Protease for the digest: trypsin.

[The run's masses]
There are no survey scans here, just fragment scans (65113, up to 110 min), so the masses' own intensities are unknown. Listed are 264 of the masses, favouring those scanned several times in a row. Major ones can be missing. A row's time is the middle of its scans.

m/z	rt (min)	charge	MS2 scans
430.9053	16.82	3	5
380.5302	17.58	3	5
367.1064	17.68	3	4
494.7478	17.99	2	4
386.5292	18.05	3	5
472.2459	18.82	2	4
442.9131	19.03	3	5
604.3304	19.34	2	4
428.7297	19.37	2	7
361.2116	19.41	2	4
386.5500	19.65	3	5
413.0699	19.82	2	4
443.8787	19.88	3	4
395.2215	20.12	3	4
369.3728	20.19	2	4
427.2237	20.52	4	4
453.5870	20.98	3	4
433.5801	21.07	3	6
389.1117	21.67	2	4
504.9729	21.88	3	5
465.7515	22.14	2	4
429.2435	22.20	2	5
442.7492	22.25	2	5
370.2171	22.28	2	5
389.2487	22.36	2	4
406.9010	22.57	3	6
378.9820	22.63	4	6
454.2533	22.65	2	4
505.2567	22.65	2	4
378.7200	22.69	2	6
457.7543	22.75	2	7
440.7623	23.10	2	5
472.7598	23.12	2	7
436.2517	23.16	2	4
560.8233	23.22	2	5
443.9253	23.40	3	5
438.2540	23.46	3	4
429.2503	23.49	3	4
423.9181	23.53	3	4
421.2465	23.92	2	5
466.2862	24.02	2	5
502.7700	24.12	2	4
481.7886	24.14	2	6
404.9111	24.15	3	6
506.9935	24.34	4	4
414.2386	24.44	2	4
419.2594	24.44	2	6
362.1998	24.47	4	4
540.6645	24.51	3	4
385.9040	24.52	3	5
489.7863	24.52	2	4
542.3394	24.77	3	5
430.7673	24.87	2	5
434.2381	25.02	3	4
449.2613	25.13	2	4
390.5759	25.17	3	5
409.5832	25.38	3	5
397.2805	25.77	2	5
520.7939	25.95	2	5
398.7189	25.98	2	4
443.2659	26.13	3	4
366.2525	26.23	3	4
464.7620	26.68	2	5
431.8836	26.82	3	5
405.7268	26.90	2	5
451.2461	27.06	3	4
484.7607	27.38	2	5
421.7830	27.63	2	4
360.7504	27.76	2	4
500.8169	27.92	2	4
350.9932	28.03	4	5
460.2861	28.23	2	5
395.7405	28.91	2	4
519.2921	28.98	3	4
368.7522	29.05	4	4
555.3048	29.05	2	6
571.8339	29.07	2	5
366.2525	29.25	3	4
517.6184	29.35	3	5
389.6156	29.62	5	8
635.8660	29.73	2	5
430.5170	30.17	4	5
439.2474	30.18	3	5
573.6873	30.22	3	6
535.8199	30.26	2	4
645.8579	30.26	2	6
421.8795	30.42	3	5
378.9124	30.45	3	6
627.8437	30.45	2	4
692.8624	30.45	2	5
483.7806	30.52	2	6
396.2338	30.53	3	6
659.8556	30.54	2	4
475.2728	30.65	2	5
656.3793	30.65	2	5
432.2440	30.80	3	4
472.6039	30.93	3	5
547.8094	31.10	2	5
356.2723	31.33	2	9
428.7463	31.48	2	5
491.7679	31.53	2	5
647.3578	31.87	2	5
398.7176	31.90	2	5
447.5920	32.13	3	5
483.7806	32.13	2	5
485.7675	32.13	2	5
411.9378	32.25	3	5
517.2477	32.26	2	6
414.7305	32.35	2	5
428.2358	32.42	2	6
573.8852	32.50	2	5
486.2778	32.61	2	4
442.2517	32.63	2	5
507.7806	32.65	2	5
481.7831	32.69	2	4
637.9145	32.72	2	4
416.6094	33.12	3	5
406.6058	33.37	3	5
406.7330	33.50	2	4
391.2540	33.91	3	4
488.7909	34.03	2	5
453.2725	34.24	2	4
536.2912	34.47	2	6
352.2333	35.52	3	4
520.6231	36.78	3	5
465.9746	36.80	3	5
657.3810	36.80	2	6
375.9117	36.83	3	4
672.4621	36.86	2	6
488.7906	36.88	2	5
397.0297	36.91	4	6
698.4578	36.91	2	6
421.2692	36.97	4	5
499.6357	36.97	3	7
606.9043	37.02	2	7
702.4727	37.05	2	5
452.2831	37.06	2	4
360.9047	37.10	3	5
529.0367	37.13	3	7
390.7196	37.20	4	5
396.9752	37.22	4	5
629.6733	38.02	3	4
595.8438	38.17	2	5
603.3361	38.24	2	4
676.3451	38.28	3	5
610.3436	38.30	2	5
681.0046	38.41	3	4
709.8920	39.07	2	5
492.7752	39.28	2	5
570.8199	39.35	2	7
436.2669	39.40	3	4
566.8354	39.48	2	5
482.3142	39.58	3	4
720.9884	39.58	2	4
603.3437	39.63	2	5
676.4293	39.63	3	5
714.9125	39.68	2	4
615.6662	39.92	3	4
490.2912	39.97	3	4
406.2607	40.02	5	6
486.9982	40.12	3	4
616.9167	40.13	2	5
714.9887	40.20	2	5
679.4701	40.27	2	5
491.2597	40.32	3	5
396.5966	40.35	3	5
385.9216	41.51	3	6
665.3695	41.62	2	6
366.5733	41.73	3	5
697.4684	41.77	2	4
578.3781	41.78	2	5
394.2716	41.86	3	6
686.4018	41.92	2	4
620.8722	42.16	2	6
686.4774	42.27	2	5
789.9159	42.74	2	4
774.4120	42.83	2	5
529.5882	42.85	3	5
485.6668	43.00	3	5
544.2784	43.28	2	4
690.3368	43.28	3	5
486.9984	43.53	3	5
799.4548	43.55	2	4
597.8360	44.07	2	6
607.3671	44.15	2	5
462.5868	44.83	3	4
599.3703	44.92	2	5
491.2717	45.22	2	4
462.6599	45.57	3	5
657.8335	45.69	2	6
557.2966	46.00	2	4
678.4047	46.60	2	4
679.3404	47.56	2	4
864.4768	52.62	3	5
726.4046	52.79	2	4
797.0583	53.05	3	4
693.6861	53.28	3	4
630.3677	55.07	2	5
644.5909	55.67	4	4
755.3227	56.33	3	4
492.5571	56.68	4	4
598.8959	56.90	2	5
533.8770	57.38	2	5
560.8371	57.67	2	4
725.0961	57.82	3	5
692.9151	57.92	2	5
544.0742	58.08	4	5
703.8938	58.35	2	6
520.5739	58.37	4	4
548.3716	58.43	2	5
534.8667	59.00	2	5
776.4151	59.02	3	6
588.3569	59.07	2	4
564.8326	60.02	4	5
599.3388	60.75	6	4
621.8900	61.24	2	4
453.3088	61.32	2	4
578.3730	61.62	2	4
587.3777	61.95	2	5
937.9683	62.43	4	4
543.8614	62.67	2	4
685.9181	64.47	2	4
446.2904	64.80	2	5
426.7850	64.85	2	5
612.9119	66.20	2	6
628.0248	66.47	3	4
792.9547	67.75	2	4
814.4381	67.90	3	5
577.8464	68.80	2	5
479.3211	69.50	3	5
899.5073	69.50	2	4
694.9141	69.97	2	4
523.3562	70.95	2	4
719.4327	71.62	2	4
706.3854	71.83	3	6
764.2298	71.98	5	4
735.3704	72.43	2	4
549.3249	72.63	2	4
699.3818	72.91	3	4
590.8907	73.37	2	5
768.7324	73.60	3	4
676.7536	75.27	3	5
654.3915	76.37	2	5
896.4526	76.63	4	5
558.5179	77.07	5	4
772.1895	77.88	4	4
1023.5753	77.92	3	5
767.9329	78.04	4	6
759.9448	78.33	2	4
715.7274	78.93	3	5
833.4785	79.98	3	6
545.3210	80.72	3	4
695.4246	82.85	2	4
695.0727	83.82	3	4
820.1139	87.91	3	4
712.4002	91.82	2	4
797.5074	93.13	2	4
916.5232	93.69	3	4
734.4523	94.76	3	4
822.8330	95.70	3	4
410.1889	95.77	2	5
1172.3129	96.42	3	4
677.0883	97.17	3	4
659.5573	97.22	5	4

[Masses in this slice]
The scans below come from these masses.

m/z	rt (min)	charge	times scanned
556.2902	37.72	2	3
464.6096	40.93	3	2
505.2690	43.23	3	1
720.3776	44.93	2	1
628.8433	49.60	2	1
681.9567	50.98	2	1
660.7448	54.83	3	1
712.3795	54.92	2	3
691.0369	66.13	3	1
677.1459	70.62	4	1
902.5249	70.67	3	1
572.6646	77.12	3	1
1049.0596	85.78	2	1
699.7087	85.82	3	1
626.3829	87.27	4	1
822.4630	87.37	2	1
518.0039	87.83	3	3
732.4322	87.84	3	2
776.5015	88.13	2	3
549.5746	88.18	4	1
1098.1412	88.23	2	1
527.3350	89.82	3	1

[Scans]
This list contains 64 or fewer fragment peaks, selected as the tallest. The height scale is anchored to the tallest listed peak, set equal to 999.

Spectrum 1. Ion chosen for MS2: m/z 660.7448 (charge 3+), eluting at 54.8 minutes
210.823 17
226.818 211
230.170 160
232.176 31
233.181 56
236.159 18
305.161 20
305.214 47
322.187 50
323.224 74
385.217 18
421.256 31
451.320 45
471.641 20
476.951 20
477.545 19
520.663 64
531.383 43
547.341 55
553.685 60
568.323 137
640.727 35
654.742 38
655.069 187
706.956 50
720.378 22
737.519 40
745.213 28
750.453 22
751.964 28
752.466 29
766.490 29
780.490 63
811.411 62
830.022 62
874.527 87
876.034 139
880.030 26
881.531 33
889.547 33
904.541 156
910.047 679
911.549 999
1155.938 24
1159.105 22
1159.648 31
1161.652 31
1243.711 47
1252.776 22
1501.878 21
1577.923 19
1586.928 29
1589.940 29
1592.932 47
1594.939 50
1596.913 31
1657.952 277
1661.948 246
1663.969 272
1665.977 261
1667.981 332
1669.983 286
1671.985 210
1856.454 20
Plausible peptides:
1. (tmtpro)-K(tmtpro)K(tmtpro)NEFVFR - 90%
Ions assigned:
305.161: y2-NH3
305.214: cleaved tag
322.187: y2
421.256: y3
568.323: y4
654.742: p-H2O+++
655.069: p-NH3+++
706.956: b4++
737.519: b1
780.490: b5++
811.411: y6
830.022: b6++
1243.711: y7

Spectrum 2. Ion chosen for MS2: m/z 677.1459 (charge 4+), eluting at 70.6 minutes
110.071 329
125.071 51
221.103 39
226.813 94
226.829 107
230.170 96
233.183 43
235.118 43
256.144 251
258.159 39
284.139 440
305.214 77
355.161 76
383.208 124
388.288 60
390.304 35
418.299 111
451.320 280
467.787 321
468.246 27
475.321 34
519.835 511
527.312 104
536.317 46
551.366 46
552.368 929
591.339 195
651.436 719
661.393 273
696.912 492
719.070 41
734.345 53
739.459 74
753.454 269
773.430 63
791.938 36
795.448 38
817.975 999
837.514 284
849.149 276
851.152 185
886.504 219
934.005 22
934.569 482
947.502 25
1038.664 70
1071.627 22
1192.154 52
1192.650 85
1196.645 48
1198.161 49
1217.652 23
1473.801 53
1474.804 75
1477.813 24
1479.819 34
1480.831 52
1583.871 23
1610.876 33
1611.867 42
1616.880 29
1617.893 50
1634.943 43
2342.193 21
Plausible peptides:
1. (tmtpro)-LGMK(tmtpro)PGEAIEHPWVTK(tmtpro) - 99%
Ions assigned:
110.071: Imm-H
235.118: int(HP)
256.144: int(PW-CO)
284.139: int(PW)
305.214: cleaved tag
355.161: int(PGEA)
383.208: int(PWV)
390.304: a1
418.299: b1
451.320: y1
467.787: y5++
468.246: int(PGEAI)
475.321: b2
519.835: b4++
527.312: y6-H2O++
536.317: y6++
552.368: y2
591.339: b11+++
651.436: y3
661.393: b7++
696.912: b8++
753.454: b9++
817.975: b10++
837.514: y4
886.504: b11++
934.569: y5
1038.664: b4
1071.627: y6
1634.943: b10

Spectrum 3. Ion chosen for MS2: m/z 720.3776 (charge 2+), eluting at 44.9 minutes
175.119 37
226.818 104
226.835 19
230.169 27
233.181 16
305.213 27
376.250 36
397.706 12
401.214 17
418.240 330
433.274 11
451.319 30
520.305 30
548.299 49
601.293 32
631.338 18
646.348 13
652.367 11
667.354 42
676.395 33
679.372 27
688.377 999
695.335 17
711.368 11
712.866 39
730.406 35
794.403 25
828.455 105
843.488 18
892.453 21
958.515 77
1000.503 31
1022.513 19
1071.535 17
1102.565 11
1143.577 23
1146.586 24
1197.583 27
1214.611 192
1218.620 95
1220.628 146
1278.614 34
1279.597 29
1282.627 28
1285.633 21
Plausible peptides:
1. (tmtpro)-AGDM(ox)VIDGSVR - 99%
Ions assigned:
175.119: y1
305.213: cleaved tag
376.250: b1
401.214: y4-NH3
418.240: y4
433.274: b2
520.305: a3
548.299: b3
631.338: b4-CH4SO
646.348: y6
688.377: p-CH4SO++
695.335: b4
711.368: p-H2O++
730.406: b5-CH4SO
794.403: b5
828.455: y8-CH4SO
843.488: b6-CH4SO
892.453: y8
958.515: b7-CH4SO
1000.503: y10-CH4SO
1022.513: b7
1102.565: b9-CH4SO

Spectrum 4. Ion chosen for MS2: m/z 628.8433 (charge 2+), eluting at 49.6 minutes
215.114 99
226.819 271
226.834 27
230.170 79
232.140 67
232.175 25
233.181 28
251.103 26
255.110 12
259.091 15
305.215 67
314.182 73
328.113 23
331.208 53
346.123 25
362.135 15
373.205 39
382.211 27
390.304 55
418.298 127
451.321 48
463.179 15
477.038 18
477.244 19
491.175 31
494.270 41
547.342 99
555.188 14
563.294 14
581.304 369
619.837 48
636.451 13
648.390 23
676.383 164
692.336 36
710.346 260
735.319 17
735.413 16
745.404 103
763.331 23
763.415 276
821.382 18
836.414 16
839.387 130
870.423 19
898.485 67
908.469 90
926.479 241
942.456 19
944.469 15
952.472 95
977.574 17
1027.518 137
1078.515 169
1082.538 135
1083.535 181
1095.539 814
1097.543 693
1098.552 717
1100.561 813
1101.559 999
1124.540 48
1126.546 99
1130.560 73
Plausible peptides:
1. (tmtpro)-LEESYVGR - 99%
Ions assigned:
215.114: y2-NH3
232.140: y2
305.215: cleaved tag
314.182: y3-NH3
328.113: int(EES-H2O)
331.208: y3
346.123: int(EES)
390.304: a1
418.298: b1
477.244: y4-NH3
494.270: y4
547.342: b2
563.294: y5-H2O
581.304: y5
619.837: p-H2O++
648.390: a3
676.383: b3
692.336: y6-H2O
710.346: y6
745.404: b4-H2O
763.415: b4
821.382: y7-H2O
839.387: y7
898.485: a5
908.469: b5-H2O
926.479: b5

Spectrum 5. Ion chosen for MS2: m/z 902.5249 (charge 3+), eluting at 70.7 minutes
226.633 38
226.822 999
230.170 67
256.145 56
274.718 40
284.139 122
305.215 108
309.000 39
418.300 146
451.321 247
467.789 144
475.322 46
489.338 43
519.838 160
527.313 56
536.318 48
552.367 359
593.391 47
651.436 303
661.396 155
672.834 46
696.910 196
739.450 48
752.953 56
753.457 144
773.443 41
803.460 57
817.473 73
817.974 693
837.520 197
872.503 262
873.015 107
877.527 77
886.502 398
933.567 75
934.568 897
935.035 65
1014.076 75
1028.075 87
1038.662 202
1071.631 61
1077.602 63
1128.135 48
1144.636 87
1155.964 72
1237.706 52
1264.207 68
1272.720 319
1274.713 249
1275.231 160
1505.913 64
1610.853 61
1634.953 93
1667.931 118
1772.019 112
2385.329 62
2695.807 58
Same neutral mass as scan 2, in a different charge state and at about the same time. The peaks in common include that scan's y1, y2, y3, y4, y5, y5++, y6 and y6++.
Plausible peptides:
1. (tmtpro)-LGMK(tmtpro)PGEAIEHPWVTK(tmtpro) - 99%
Ions assigned:
256.145: int(PW-CO)
284.139: int(PW)
305.215: cleaved tag
418.300: b1
451.321: y1
467.789: y5++
475.322: b2
519.838: b4++
527.313: y6-H2O++
536.318: y6++
552.367: y2
651.436: y3
661.396: b7++
696.910: b8++
753.457: b9++
817.974: b10++
837.520: y4
886.502: b11++
934.568: y5
935.035: b12++
1028.075: b13++
1038.662: b4
1071.631: y6
1077.602: b14++
1128.135: b15++
1144.636: y15++
1505.913: b9
1634.953: b10
1667.931: y12
1772.019: b11

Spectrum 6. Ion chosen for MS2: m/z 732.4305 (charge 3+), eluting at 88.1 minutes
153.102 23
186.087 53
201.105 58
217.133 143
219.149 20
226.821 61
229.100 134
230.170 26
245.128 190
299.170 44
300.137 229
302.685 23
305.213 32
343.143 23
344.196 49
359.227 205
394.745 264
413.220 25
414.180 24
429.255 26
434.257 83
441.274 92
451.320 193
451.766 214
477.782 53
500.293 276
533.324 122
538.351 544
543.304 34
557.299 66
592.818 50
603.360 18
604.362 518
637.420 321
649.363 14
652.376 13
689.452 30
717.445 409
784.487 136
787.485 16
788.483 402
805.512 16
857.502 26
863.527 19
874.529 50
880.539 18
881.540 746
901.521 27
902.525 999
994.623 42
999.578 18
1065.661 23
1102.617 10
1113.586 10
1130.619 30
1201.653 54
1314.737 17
Plausible peptides:
1. (tmtpro)-EVAIANPMALPFVSK(tmtpro) - 99%
Ions assigned:
186.087: int(AN)
201.105: int(PM-CO)
217.133: int(PF-CO)
229.100: int(PM)
245.128: int(PF)
299.170: int(IAN)
300.137: int(PMA)
305.213: cleaved tag
343.143: int(NPM)
344.196: int(PFV)
413.220: int(PMAL)
414.180: int(ANPM)
434.257: b1
441.274: y5++
451.320: y1
533.324: b2
538.351: y2
604.362: b3
637.420: y3
689.452: a4
717.445: b4
784.487: y4
788.483: b5
863.527: y5-H2O
874.529: a6
881.540: y5
902.525: b6
994.623: y6
999.578: b7
1065.661: y7
1102.617: a8
1113.586: b8-NH3
1130.619: b8
1201.653: b9
1314.737: b10

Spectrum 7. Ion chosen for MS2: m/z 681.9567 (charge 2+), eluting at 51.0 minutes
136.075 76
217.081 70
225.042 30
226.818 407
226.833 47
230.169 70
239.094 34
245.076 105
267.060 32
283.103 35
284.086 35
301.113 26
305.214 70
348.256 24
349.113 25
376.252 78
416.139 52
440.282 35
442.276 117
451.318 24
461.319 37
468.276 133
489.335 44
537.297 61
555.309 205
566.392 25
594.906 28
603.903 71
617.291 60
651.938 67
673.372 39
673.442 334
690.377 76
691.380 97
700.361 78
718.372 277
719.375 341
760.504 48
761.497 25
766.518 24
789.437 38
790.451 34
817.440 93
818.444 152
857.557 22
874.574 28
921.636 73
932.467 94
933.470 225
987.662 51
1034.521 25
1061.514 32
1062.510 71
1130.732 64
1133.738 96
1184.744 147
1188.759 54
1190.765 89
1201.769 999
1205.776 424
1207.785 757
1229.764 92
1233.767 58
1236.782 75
Plausible peptides:
1. (tmtpro)-ALK(tmtpro)PLGR - 90%
Ions assigned:
305.214: cleaved tag
348.256: a1
376.252: b1
442.276: y4
489.335: b2
566.392: b5++
594.906: b6++
673.442: p-NH3++
857.557: y5-NH3
874.574: y5
921.636: b3
987.662: y6

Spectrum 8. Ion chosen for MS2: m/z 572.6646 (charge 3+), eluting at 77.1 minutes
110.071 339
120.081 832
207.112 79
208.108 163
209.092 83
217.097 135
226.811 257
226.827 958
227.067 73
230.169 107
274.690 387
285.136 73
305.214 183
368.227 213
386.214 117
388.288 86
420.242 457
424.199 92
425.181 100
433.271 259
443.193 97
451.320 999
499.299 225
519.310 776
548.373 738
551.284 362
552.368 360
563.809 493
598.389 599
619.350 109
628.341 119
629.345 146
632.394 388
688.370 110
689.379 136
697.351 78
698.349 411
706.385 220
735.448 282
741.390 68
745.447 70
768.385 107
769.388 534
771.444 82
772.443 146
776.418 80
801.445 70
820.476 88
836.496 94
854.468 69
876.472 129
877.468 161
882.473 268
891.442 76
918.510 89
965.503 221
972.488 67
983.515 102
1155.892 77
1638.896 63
Plausible peptides: none found
Seems to contain ions of: (tmtpro)-MDFALTHFK(tmtpro) (3+), giving y1 451.320, b2 551.284, y2 598.389, b3 698.349, y3 735.448, b4 769.388, y4 836.496, b5 882.473, b6 983.515

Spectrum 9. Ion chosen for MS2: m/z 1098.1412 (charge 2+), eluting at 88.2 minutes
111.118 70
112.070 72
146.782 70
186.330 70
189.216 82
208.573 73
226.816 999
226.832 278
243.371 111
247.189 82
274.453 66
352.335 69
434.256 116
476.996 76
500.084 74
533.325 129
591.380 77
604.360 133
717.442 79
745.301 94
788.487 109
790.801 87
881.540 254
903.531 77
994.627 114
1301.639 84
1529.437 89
Same neutral mass as scan 6, in a different charge state and at about the same time. Shared peaks include that scan's b1, b2, b3, b4, b5, y5 and y6.
Plausible peptides:
1. (tmtpro)-EVAIANPMALPFVSK(tmtpro) - 99%
Ions assigned:
434.256: b1
533.325: b2
604.360: b3
717.442: b4
788.487: b5
881.540: y5
994.627: y6

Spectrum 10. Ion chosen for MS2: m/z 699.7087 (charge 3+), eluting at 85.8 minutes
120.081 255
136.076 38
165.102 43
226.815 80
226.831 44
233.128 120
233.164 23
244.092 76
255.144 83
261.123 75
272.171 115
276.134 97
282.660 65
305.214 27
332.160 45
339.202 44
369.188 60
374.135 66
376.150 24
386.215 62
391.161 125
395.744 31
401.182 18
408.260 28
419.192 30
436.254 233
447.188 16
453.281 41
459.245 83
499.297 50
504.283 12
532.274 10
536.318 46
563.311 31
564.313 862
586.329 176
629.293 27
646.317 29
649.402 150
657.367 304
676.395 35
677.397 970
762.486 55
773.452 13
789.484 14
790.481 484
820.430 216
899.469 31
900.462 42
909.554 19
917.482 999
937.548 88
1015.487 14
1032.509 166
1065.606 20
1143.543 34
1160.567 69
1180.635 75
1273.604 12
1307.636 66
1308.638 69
Plausible peptides:
1. (tmtpro)-MQIIFQDPYASLNPR - 99%
Ions assigned:
120.081: Imm-F
136.076: Imm-Y
233.128: int(PY-CO)
244.092: int(QD)
255.144: y2-NH3
261.123: int(PY)
272.171: y2
276.134: int(FQ)
305.214: cleaved tag
332.160: int(PYA)
369.188: y3-NH3
376.150: int(DPY)
386.215: y3
391.161: int(FQD)
408.260: a1
419.192: int(PYAS)
436.254: b1
447.188: int(DPYA)
459.245: y8++
499.297: y4
532.274: int(PYASL)
536.318: a2
564.313: b2
586.329: y5
646.317: int(PYASLN)
649.402: a3
657.367: y6
677.397: b3
762.486: a4
773.452: b4-NH3
790.481: b4
820.430: y7
899.469: y8-H2O
900.462: y8-NH3
909.554: a5
917.482: y8
937.548: b5
1015.487: y9-NH3
1032.509: y9
1065.606: b6
1143.543: y10-NH3
1160.567: y10
1180.635: b7
1307.636: y11
1308.638: y11 M+1

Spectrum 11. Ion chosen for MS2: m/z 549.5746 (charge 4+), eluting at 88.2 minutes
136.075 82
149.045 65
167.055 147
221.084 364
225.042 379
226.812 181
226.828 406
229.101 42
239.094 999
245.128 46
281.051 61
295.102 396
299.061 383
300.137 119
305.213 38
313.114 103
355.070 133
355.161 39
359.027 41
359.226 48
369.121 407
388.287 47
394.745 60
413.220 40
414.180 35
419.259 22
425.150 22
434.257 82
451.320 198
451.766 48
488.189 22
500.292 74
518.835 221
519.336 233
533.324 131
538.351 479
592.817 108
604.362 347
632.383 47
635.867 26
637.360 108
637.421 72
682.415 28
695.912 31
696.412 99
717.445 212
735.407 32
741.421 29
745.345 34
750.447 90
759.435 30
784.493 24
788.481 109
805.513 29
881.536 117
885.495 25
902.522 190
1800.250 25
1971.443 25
The same neutral mass as scan 6, at another charge and at about the same time. Shared peaks include that scan's b4, b5, b6, y1, y2, y3, y4 and y5.
Plausible peptides:
1. (tmtpro)-EVAIANPMALPFVSK(tmtpro) - 99%
Ions assigned:
300.137: int(PMA)
305.213: cleaved tag
413.220: int(PMAL)
414.180: int(ANPM)
434.257: b1
451.320: y1
533.324: b2
538.351: y2
604.362: b3
637.421: y3
717.445: b4
784.493: y4
788.481: b5
881.536: y5
885.495: b6-NH3
902.522: b6

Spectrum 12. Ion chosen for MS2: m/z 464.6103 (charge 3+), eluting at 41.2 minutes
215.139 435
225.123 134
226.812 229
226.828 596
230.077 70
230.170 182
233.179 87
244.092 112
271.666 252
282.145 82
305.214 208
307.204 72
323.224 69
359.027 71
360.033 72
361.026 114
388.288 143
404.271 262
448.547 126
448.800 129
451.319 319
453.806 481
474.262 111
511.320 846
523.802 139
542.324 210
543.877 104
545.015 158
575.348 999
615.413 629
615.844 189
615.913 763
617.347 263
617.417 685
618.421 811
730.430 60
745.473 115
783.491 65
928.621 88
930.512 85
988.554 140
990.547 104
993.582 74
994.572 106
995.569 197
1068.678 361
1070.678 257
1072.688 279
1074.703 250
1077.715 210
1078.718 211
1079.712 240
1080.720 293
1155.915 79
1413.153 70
Plausible peptides: not identified

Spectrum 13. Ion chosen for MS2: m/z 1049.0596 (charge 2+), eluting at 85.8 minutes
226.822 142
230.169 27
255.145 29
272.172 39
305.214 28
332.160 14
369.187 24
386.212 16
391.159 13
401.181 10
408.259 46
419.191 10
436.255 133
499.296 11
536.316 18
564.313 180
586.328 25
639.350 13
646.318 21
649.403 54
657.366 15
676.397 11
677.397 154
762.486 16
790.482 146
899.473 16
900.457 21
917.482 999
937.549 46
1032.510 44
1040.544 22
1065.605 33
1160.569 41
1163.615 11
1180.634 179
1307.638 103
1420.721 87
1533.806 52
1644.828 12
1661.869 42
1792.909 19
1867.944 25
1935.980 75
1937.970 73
The same neutral mass as scan 10, at another charge and at about the same time. The peaks in common include that scan's y3, y4, y5, y6, y8, y9, y10 and y11.
Plausible peptides:
1. (tmtpro)-MQIIFQDPYASLNPR - 99%
Ions assigned:
255.145: y2-NH3
272.172: y2
305.214: cleaved tag
332.160: int(PYA)
369.187: y3-NH3
386.212: y3
391.159: int(FQD)
408.259: a1
419.191: int(PYAS)
436.255: b1
499.296: y4
536.316: a2
564.313: b2
586.328: y5
646.318: int(PYASLN)
649.403: a3
657.366: y6
677.397: b3
762.486: a4
790.482: b4
899.473: y8-H2O
900.457: y8-NH3
917.482: y8
937.549: b5
1032.510: y9
1040.544: p-NH3++
1065.605: b6
1160.569: y10
1163.615: b7-NH3
1180.634: b7
1307.638: y11
1420.721: y12
1533.806: y13
1644.828: y14-NH3
1661.869: y14

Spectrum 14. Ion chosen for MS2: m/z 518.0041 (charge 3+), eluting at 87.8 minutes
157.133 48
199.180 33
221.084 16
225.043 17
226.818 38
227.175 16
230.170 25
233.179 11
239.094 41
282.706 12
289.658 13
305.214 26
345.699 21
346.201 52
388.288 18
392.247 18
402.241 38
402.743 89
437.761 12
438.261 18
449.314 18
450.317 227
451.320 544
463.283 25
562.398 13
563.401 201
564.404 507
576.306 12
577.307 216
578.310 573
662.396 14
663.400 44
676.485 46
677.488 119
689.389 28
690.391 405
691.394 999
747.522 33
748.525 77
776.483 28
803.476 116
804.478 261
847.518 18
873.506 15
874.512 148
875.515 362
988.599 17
Plausible peptides:
1. (tmtpro)-SADLLAILK(tmtpro) - 99%
Ions assigned:
199.180: int(LL-CO)
227.175: int(LL)
282.706: y2++
305.214: cleaved tag
392.247: b1
451.320: y1
463.283: b2
564.404: y2
578.310: b3
663.400: a4
677.488: y3
691.394: b4
748.525: y4
776.483: a5
804.478: b5
847.518: a6
875.515: b6
988.599: b7

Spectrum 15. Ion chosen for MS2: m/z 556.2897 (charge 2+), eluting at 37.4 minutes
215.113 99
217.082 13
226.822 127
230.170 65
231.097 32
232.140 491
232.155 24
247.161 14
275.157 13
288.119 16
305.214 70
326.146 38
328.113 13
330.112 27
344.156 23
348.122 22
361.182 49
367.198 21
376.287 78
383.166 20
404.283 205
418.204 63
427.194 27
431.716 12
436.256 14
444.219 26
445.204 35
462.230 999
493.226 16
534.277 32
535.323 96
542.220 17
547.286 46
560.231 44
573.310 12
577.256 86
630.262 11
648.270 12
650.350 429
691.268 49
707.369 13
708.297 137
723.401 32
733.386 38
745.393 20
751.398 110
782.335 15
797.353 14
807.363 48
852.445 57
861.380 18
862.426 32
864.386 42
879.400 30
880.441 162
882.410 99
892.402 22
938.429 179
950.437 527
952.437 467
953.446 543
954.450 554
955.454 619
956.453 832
Plausible peptides:
1. (tmtpro)-VMDTEGR - 99%
Ions assigned:
215.113: y2-NH3
232.140: y2
288.119: int(TEG)
305.214: cleaved tag
330.112: int(MDT-H2O)
344.156: y3-NH3
348.122: int(MDT)
361.182: y3
376.287: a1
404.283: b1
444.219: y4-H2O
445.204: y4-NH3
462.230: y4
535.323: b2
547.286: p-H2O++
560.231: y5-NH3
577.256: y5
650.350: b3
691.268: y6-NH3
708.297: y6
723.401: a4
733.386: b4-H2O
751.398: b4
852.445: a5
862.426: b5-H2O
880.441: b5

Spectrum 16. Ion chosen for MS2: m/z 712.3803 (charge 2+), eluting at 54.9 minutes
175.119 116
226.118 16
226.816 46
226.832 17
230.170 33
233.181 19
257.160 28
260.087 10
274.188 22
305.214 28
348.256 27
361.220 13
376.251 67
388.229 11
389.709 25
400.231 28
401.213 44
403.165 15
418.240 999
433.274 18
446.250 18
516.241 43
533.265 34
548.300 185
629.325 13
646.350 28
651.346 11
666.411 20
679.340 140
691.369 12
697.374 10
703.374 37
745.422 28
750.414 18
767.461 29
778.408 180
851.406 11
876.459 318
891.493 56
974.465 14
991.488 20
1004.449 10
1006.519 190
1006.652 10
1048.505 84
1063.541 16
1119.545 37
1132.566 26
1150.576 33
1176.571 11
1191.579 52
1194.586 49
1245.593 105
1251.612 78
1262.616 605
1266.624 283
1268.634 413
Relative to scan 3, the neutral mass is about 15.99 Da lighter. The peaks in common include scan 3's b1, b2, b3, y1, y4 and y6. Shifted by that mass: scan 3's b4 to 679.340, b5 to 778.408, b7 to 1006.519, y8 to 876.459.
Plausible peptides:
1. (tmtpro)-AGDMVIDGSVR - 99%
Ions assigned:
175.119: y1
257.160: y2-NH3
260.087: int(DGS)
274.188: y2
305.214: cleaved tag
348.256: a1
361.220: y3
376.251: b1
400.231: y4-H2O
401.213: y4-NH3
403.165: int(GDMV)
418.240: y4
433.274: b2
516.241: y5-NH3
533.265: y5
548.300: b3
629.325: y6-NH3
646.350: y6
651.346: a4
679.340: b4
703.374: p-H2O++
745.422: y7
750.414: a5
778.408: b5
876.459: y8
891.493: b6
974.465: y9-NH3
991.488: y9
1006.519: b7
1048.505: y10
1063.541: b8
1132.566: b9-H2O
1150.576: b9

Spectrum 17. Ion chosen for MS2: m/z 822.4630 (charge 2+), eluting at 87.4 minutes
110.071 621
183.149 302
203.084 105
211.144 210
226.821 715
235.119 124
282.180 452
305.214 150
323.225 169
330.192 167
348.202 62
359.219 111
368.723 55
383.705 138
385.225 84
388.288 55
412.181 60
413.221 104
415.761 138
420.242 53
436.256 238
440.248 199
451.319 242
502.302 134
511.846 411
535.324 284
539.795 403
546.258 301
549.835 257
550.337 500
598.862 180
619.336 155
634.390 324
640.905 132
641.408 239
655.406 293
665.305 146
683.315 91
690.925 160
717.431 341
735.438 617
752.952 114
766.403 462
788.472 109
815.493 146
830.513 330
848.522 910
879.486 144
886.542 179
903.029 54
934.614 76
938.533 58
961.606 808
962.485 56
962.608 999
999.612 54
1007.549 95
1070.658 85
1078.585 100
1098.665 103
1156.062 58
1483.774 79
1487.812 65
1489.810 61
Plausible peptides:
1. (tmtpro)-MVVTLIHPIAMD - 99%
Ions assigned:
110.071: Imm-H
282.180: int(PIA)
305.214: cleaved tag
348.202: int(IHP)
413.221: int(PIAM)
436.256: b1
535.324: b2
546.258: y5
549.835: b7++
634.390: b3
665.305: y6-H2O
683.315: y6
717.431: b4-H2O
735.438: b4
830.513: b5-H2O
848.522: b5
961.606: b6
1098.665: b7

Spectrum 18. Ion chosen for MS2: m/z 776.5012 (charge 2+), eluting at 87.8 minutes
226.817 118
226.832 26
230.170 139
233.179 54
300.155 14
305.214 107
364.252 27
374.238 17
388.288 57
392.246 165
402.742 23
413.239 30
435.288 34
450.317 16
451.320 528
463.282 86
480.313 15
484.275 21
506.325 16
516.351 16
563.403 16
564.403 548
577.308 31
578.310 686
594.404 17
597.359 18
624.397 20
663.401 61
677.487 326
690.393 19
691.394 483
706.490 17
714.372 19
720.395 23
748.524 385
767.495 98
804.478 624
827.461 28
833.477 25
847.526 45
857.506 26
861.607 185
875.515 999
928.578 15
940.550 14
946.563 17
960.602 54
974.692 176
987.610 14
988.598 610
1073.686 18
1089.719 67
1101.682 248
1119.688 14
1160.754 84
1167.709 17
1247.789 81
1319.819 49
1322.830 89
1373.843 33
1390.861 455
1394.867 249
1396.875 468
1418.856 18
Same neutral mass as scan 14, in a different charge state and at about the same time. The peaks in common include that scan's b4, b5, b6, b7, y1, y2, y3 and y4.
Plausible peptides:
1. (tmtpro)-SADLLAILK(tmtpro) - 99%
Ions assigned:
300.155: int(ADL)
305.214: cleaved tag
364.252: a1
392.246: b1
413.239: int(ADLL)
435.288: a2
451.320: y1
463.282: b2
564.403: y2
578.310: b3
663.401: a4
677.487: y3
691.394: b4
748.524: y4
767.495: p-H2O++
804.478: b5
857.506: b6-H2O
861.607: y5
875.515: b6
960.602: a7
974.692: y6
988.598: b7
1073.686: a8
1089.719: y7
1101.682: b8
1160.754: y8

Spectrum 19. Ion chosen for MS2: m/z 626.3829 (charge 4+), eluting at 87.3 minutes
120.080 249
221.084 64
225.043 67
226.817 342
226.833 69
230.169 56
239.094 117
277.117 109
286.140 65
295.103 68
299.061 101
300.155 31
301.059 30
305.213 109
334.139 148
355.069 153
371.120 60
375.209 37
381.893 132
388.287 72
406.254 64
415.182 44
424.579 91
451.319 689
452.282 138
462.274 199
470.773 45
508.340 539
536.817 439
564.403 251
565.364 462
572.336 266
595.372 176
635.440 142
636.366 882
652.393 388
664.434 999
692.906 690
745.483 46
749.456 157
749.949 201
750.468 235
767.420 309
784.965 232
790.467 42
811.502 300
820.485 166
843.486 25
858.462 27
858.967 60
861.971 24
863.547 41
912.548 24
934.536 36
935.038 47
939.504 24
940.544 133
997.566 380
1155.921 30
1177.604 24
Plausible peptides:
1. (tmtpro)-YGDK(tmtpro)AQLLAAIDALK(tmtpro) - 99%
Ions assigned:
300.155: int(AID)
305.213: cleaved tag
451.319: y1
536.817: b4++
564.403: y2
572.336: b5++
635.440: y3
636.366: b6++
692.906: b7++
745.483: int(K(tmtpro)AQL)
750.468: y4
784.965: b9++
820.485: b10++
863.547: y5
934.536: b12++
935.038: b12++ M+1
Looks chimeric with: (tmtpro)-FIVFEGLDGSGK(tmtpro) (3+), giving y2 508.340, b2 565.364, y3 595.372, y4 652.393, b3 664.434, y5 767.420, b4 811.502, b5 940.544, b6 997.566

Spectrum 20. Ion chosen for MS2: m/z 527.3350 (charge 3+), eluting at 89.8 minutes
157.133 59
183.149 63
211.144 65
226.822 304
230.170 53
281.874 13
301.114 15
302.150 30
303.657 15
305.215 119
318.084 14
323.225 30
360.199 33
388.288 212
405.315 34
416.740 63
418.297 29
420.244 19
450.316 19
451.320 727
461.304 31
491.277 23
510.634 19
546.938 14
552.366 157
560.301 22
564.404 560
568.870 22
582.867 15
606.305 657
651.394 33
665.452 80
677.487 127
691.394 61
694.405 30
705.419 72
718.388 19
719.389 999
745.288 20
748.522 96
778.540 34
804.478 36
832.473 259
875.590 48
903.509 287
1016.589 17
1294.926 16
Compared with scan 14, the neutral mass is about 27.99 Da heavier. Shared peaks include scan 14's y1, y2, y3 and y4. Moved by the same mass: scan 14's b1 to 420.244, b2 to 491.277, b3 to 606.305, b4 to 719.389, b5 to 832.473.
Plausible peptides:
1. (tmtpro)-S(fo)ADLLAILK(tmtpro) - 90%
Ions assigned:
305.215: cleaved tag
420.244: b1
451.320: y1
491.277: b2
564.404: y2
606.305: b3
677.487: y3
691.394: a4
719.389: b4
748.522: y4
804.478: a5
832.473: b5
903.509: b6
1016.589: b7

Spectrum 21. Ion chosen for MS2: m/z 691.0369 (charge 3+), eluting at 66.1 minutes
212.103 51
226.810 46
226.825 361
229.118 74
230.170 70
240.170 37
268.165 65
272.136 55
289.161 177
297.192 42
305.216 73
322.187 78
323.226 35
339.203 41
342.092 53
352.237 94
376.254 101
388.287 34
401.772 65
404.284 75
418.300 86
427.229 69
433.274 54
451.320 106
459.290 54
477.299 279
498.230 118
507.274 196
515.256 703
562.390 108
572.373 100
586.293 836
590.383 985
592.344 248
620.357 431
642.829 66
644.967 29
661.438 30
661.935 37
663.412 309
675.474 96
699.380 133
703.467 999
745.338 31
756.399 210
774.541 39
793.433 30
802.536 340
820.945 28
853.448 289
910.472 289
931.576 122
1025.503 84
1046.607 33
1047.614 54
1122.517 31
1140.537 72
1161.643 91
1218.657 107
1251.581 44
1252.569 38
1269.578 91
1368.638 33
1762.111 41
Plausible peptides:
1. (tmtpro)-ATLIVEDDGPGIAPENR - 99%
Ions assigned:
212.103: int(GPG)
229.118: int(VE)
268.165: int(PGI)
272.136: y2-NH3
289.161: y2
305.216: cleaved tag
339.203: int(PGIA)
376.254: b1
427.229: y8++
459.290: b2-H2O
477.299: b2
498.230: y4-NH3
515.256: y4
562.390: a3
572.373: b3-H2O
586.293: y5
590.383: b3
675.474: a4
699.380: y6
703.467: b4
756.399: y7
774.541: a5
802.536: b5
853.448: y8
910.472: y9
931.576: b6
1025.503: y10
1046.607: b7
1122.517: y11-H2O
1140.537: y11
1161.643: b8
1218.657: b9
1269.578: y12
1368.638: y13

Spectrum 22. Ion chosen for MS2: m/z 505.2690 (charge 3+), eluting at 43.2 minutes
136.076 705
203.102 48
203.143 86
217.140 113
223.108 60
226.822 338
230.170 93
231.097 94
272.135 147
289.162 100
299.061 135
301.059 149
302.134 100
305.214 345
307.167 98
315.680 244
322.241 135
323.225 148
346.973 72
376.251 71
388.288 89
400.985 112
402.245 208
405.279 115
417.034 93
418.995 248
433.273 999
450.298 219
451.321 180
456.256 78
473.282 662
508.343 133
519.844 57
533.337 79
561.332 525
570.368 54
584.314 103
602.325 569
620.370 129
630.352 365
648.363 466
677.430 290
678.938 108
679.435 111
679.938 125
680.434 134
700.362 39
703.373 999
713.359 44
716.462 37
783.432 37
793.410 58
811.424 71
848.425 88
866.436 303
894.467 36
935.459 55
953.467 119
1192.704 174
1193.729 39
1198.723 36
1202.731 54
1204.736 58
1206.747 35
Plausible peptides:
1. (tmtpro)-QQSYTEALNR - 99%
Ions assigned:
136.076: Imm-Y
203.102: int(TE-CO)
231.097: int(TE)
272.135: y2-NH3
289.162: y2
302.134: int(TEA)
305.214: cleaved tag
402.245: y3
405.279: a1
433.273: b1
456.256: y4-NH3
473.282: y4
533.337: a2
561.332: b2
584.314: y5-H2O
602.325: y5
620.370: a3
630.352: b3-H2O
648.363: b3
703.373: y6
783.432: a4
793.410: b4-H2O
811.424: b4
848.425: y7-H2O
866.436: y7
894.467: b5-H2O
935.459: y8-H2O
953.467: y8

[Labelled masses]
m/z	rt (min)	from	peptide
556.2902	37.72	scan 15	(tmtpro)-VMDTEGR
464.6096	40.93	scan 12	unlabelled
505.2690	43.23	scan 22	(tmtpro)-QQSYTEALNR
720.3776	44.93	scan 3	(tmtpro)-AGDM(ox)VIDGSVR
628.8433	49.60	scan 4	(tmtpro)-LEESYVGR
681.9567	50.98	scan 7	(tmtpro)-ALK(tmtpro)PLGR
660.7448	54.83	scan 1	(tmtpro)-K(tmtpro)K(tmtpro)NEFVFR
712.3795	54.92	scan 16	(tmtpro)-AGDMVIDGSVR
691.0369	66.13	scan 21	(tmtpro)-ATLIVEDDGPGIAPENR
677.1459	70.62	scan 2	(tmtpro)-LGMK(tmtpro)PGEAIEHPWVTK(tmtpro)
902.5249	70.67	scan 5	(tmtpro)-LGMK(tmtpro)PGEAIEHPWVTK(tmtpro)
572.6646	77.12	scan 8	unlabelled
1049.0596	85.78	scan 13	(tmtpro)-MQIIFQDPYASLNPR
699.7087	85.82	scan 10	(tmtpro)-MQIIFQDPYASLNPR
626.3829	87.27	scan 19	(tmtpro)-YGDK(tmtpro)AQLLAAIDALK(tmtpro)
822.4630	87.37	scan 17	(tmtpro)-MVVTLIHPIAMD
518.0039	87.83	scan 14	(tmtpro)-SADLLAILK(tmtpro)
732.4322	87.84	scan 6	(tmtpro)-EVAIANPMALPFVSK(tmtpro)
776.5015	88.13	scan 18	(tmtpro)-SADLLAILK(tmtpro)
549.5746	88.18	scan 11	(tmtpro)-EVAIANPMALPFVSK(tmtpro)
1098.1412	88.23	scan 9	(tmtpro)-EVAIANPMALPFVSK(tmtpro)
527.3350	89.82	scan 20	(tmtpro)-S(fo)ADLLAILK(tmtpro)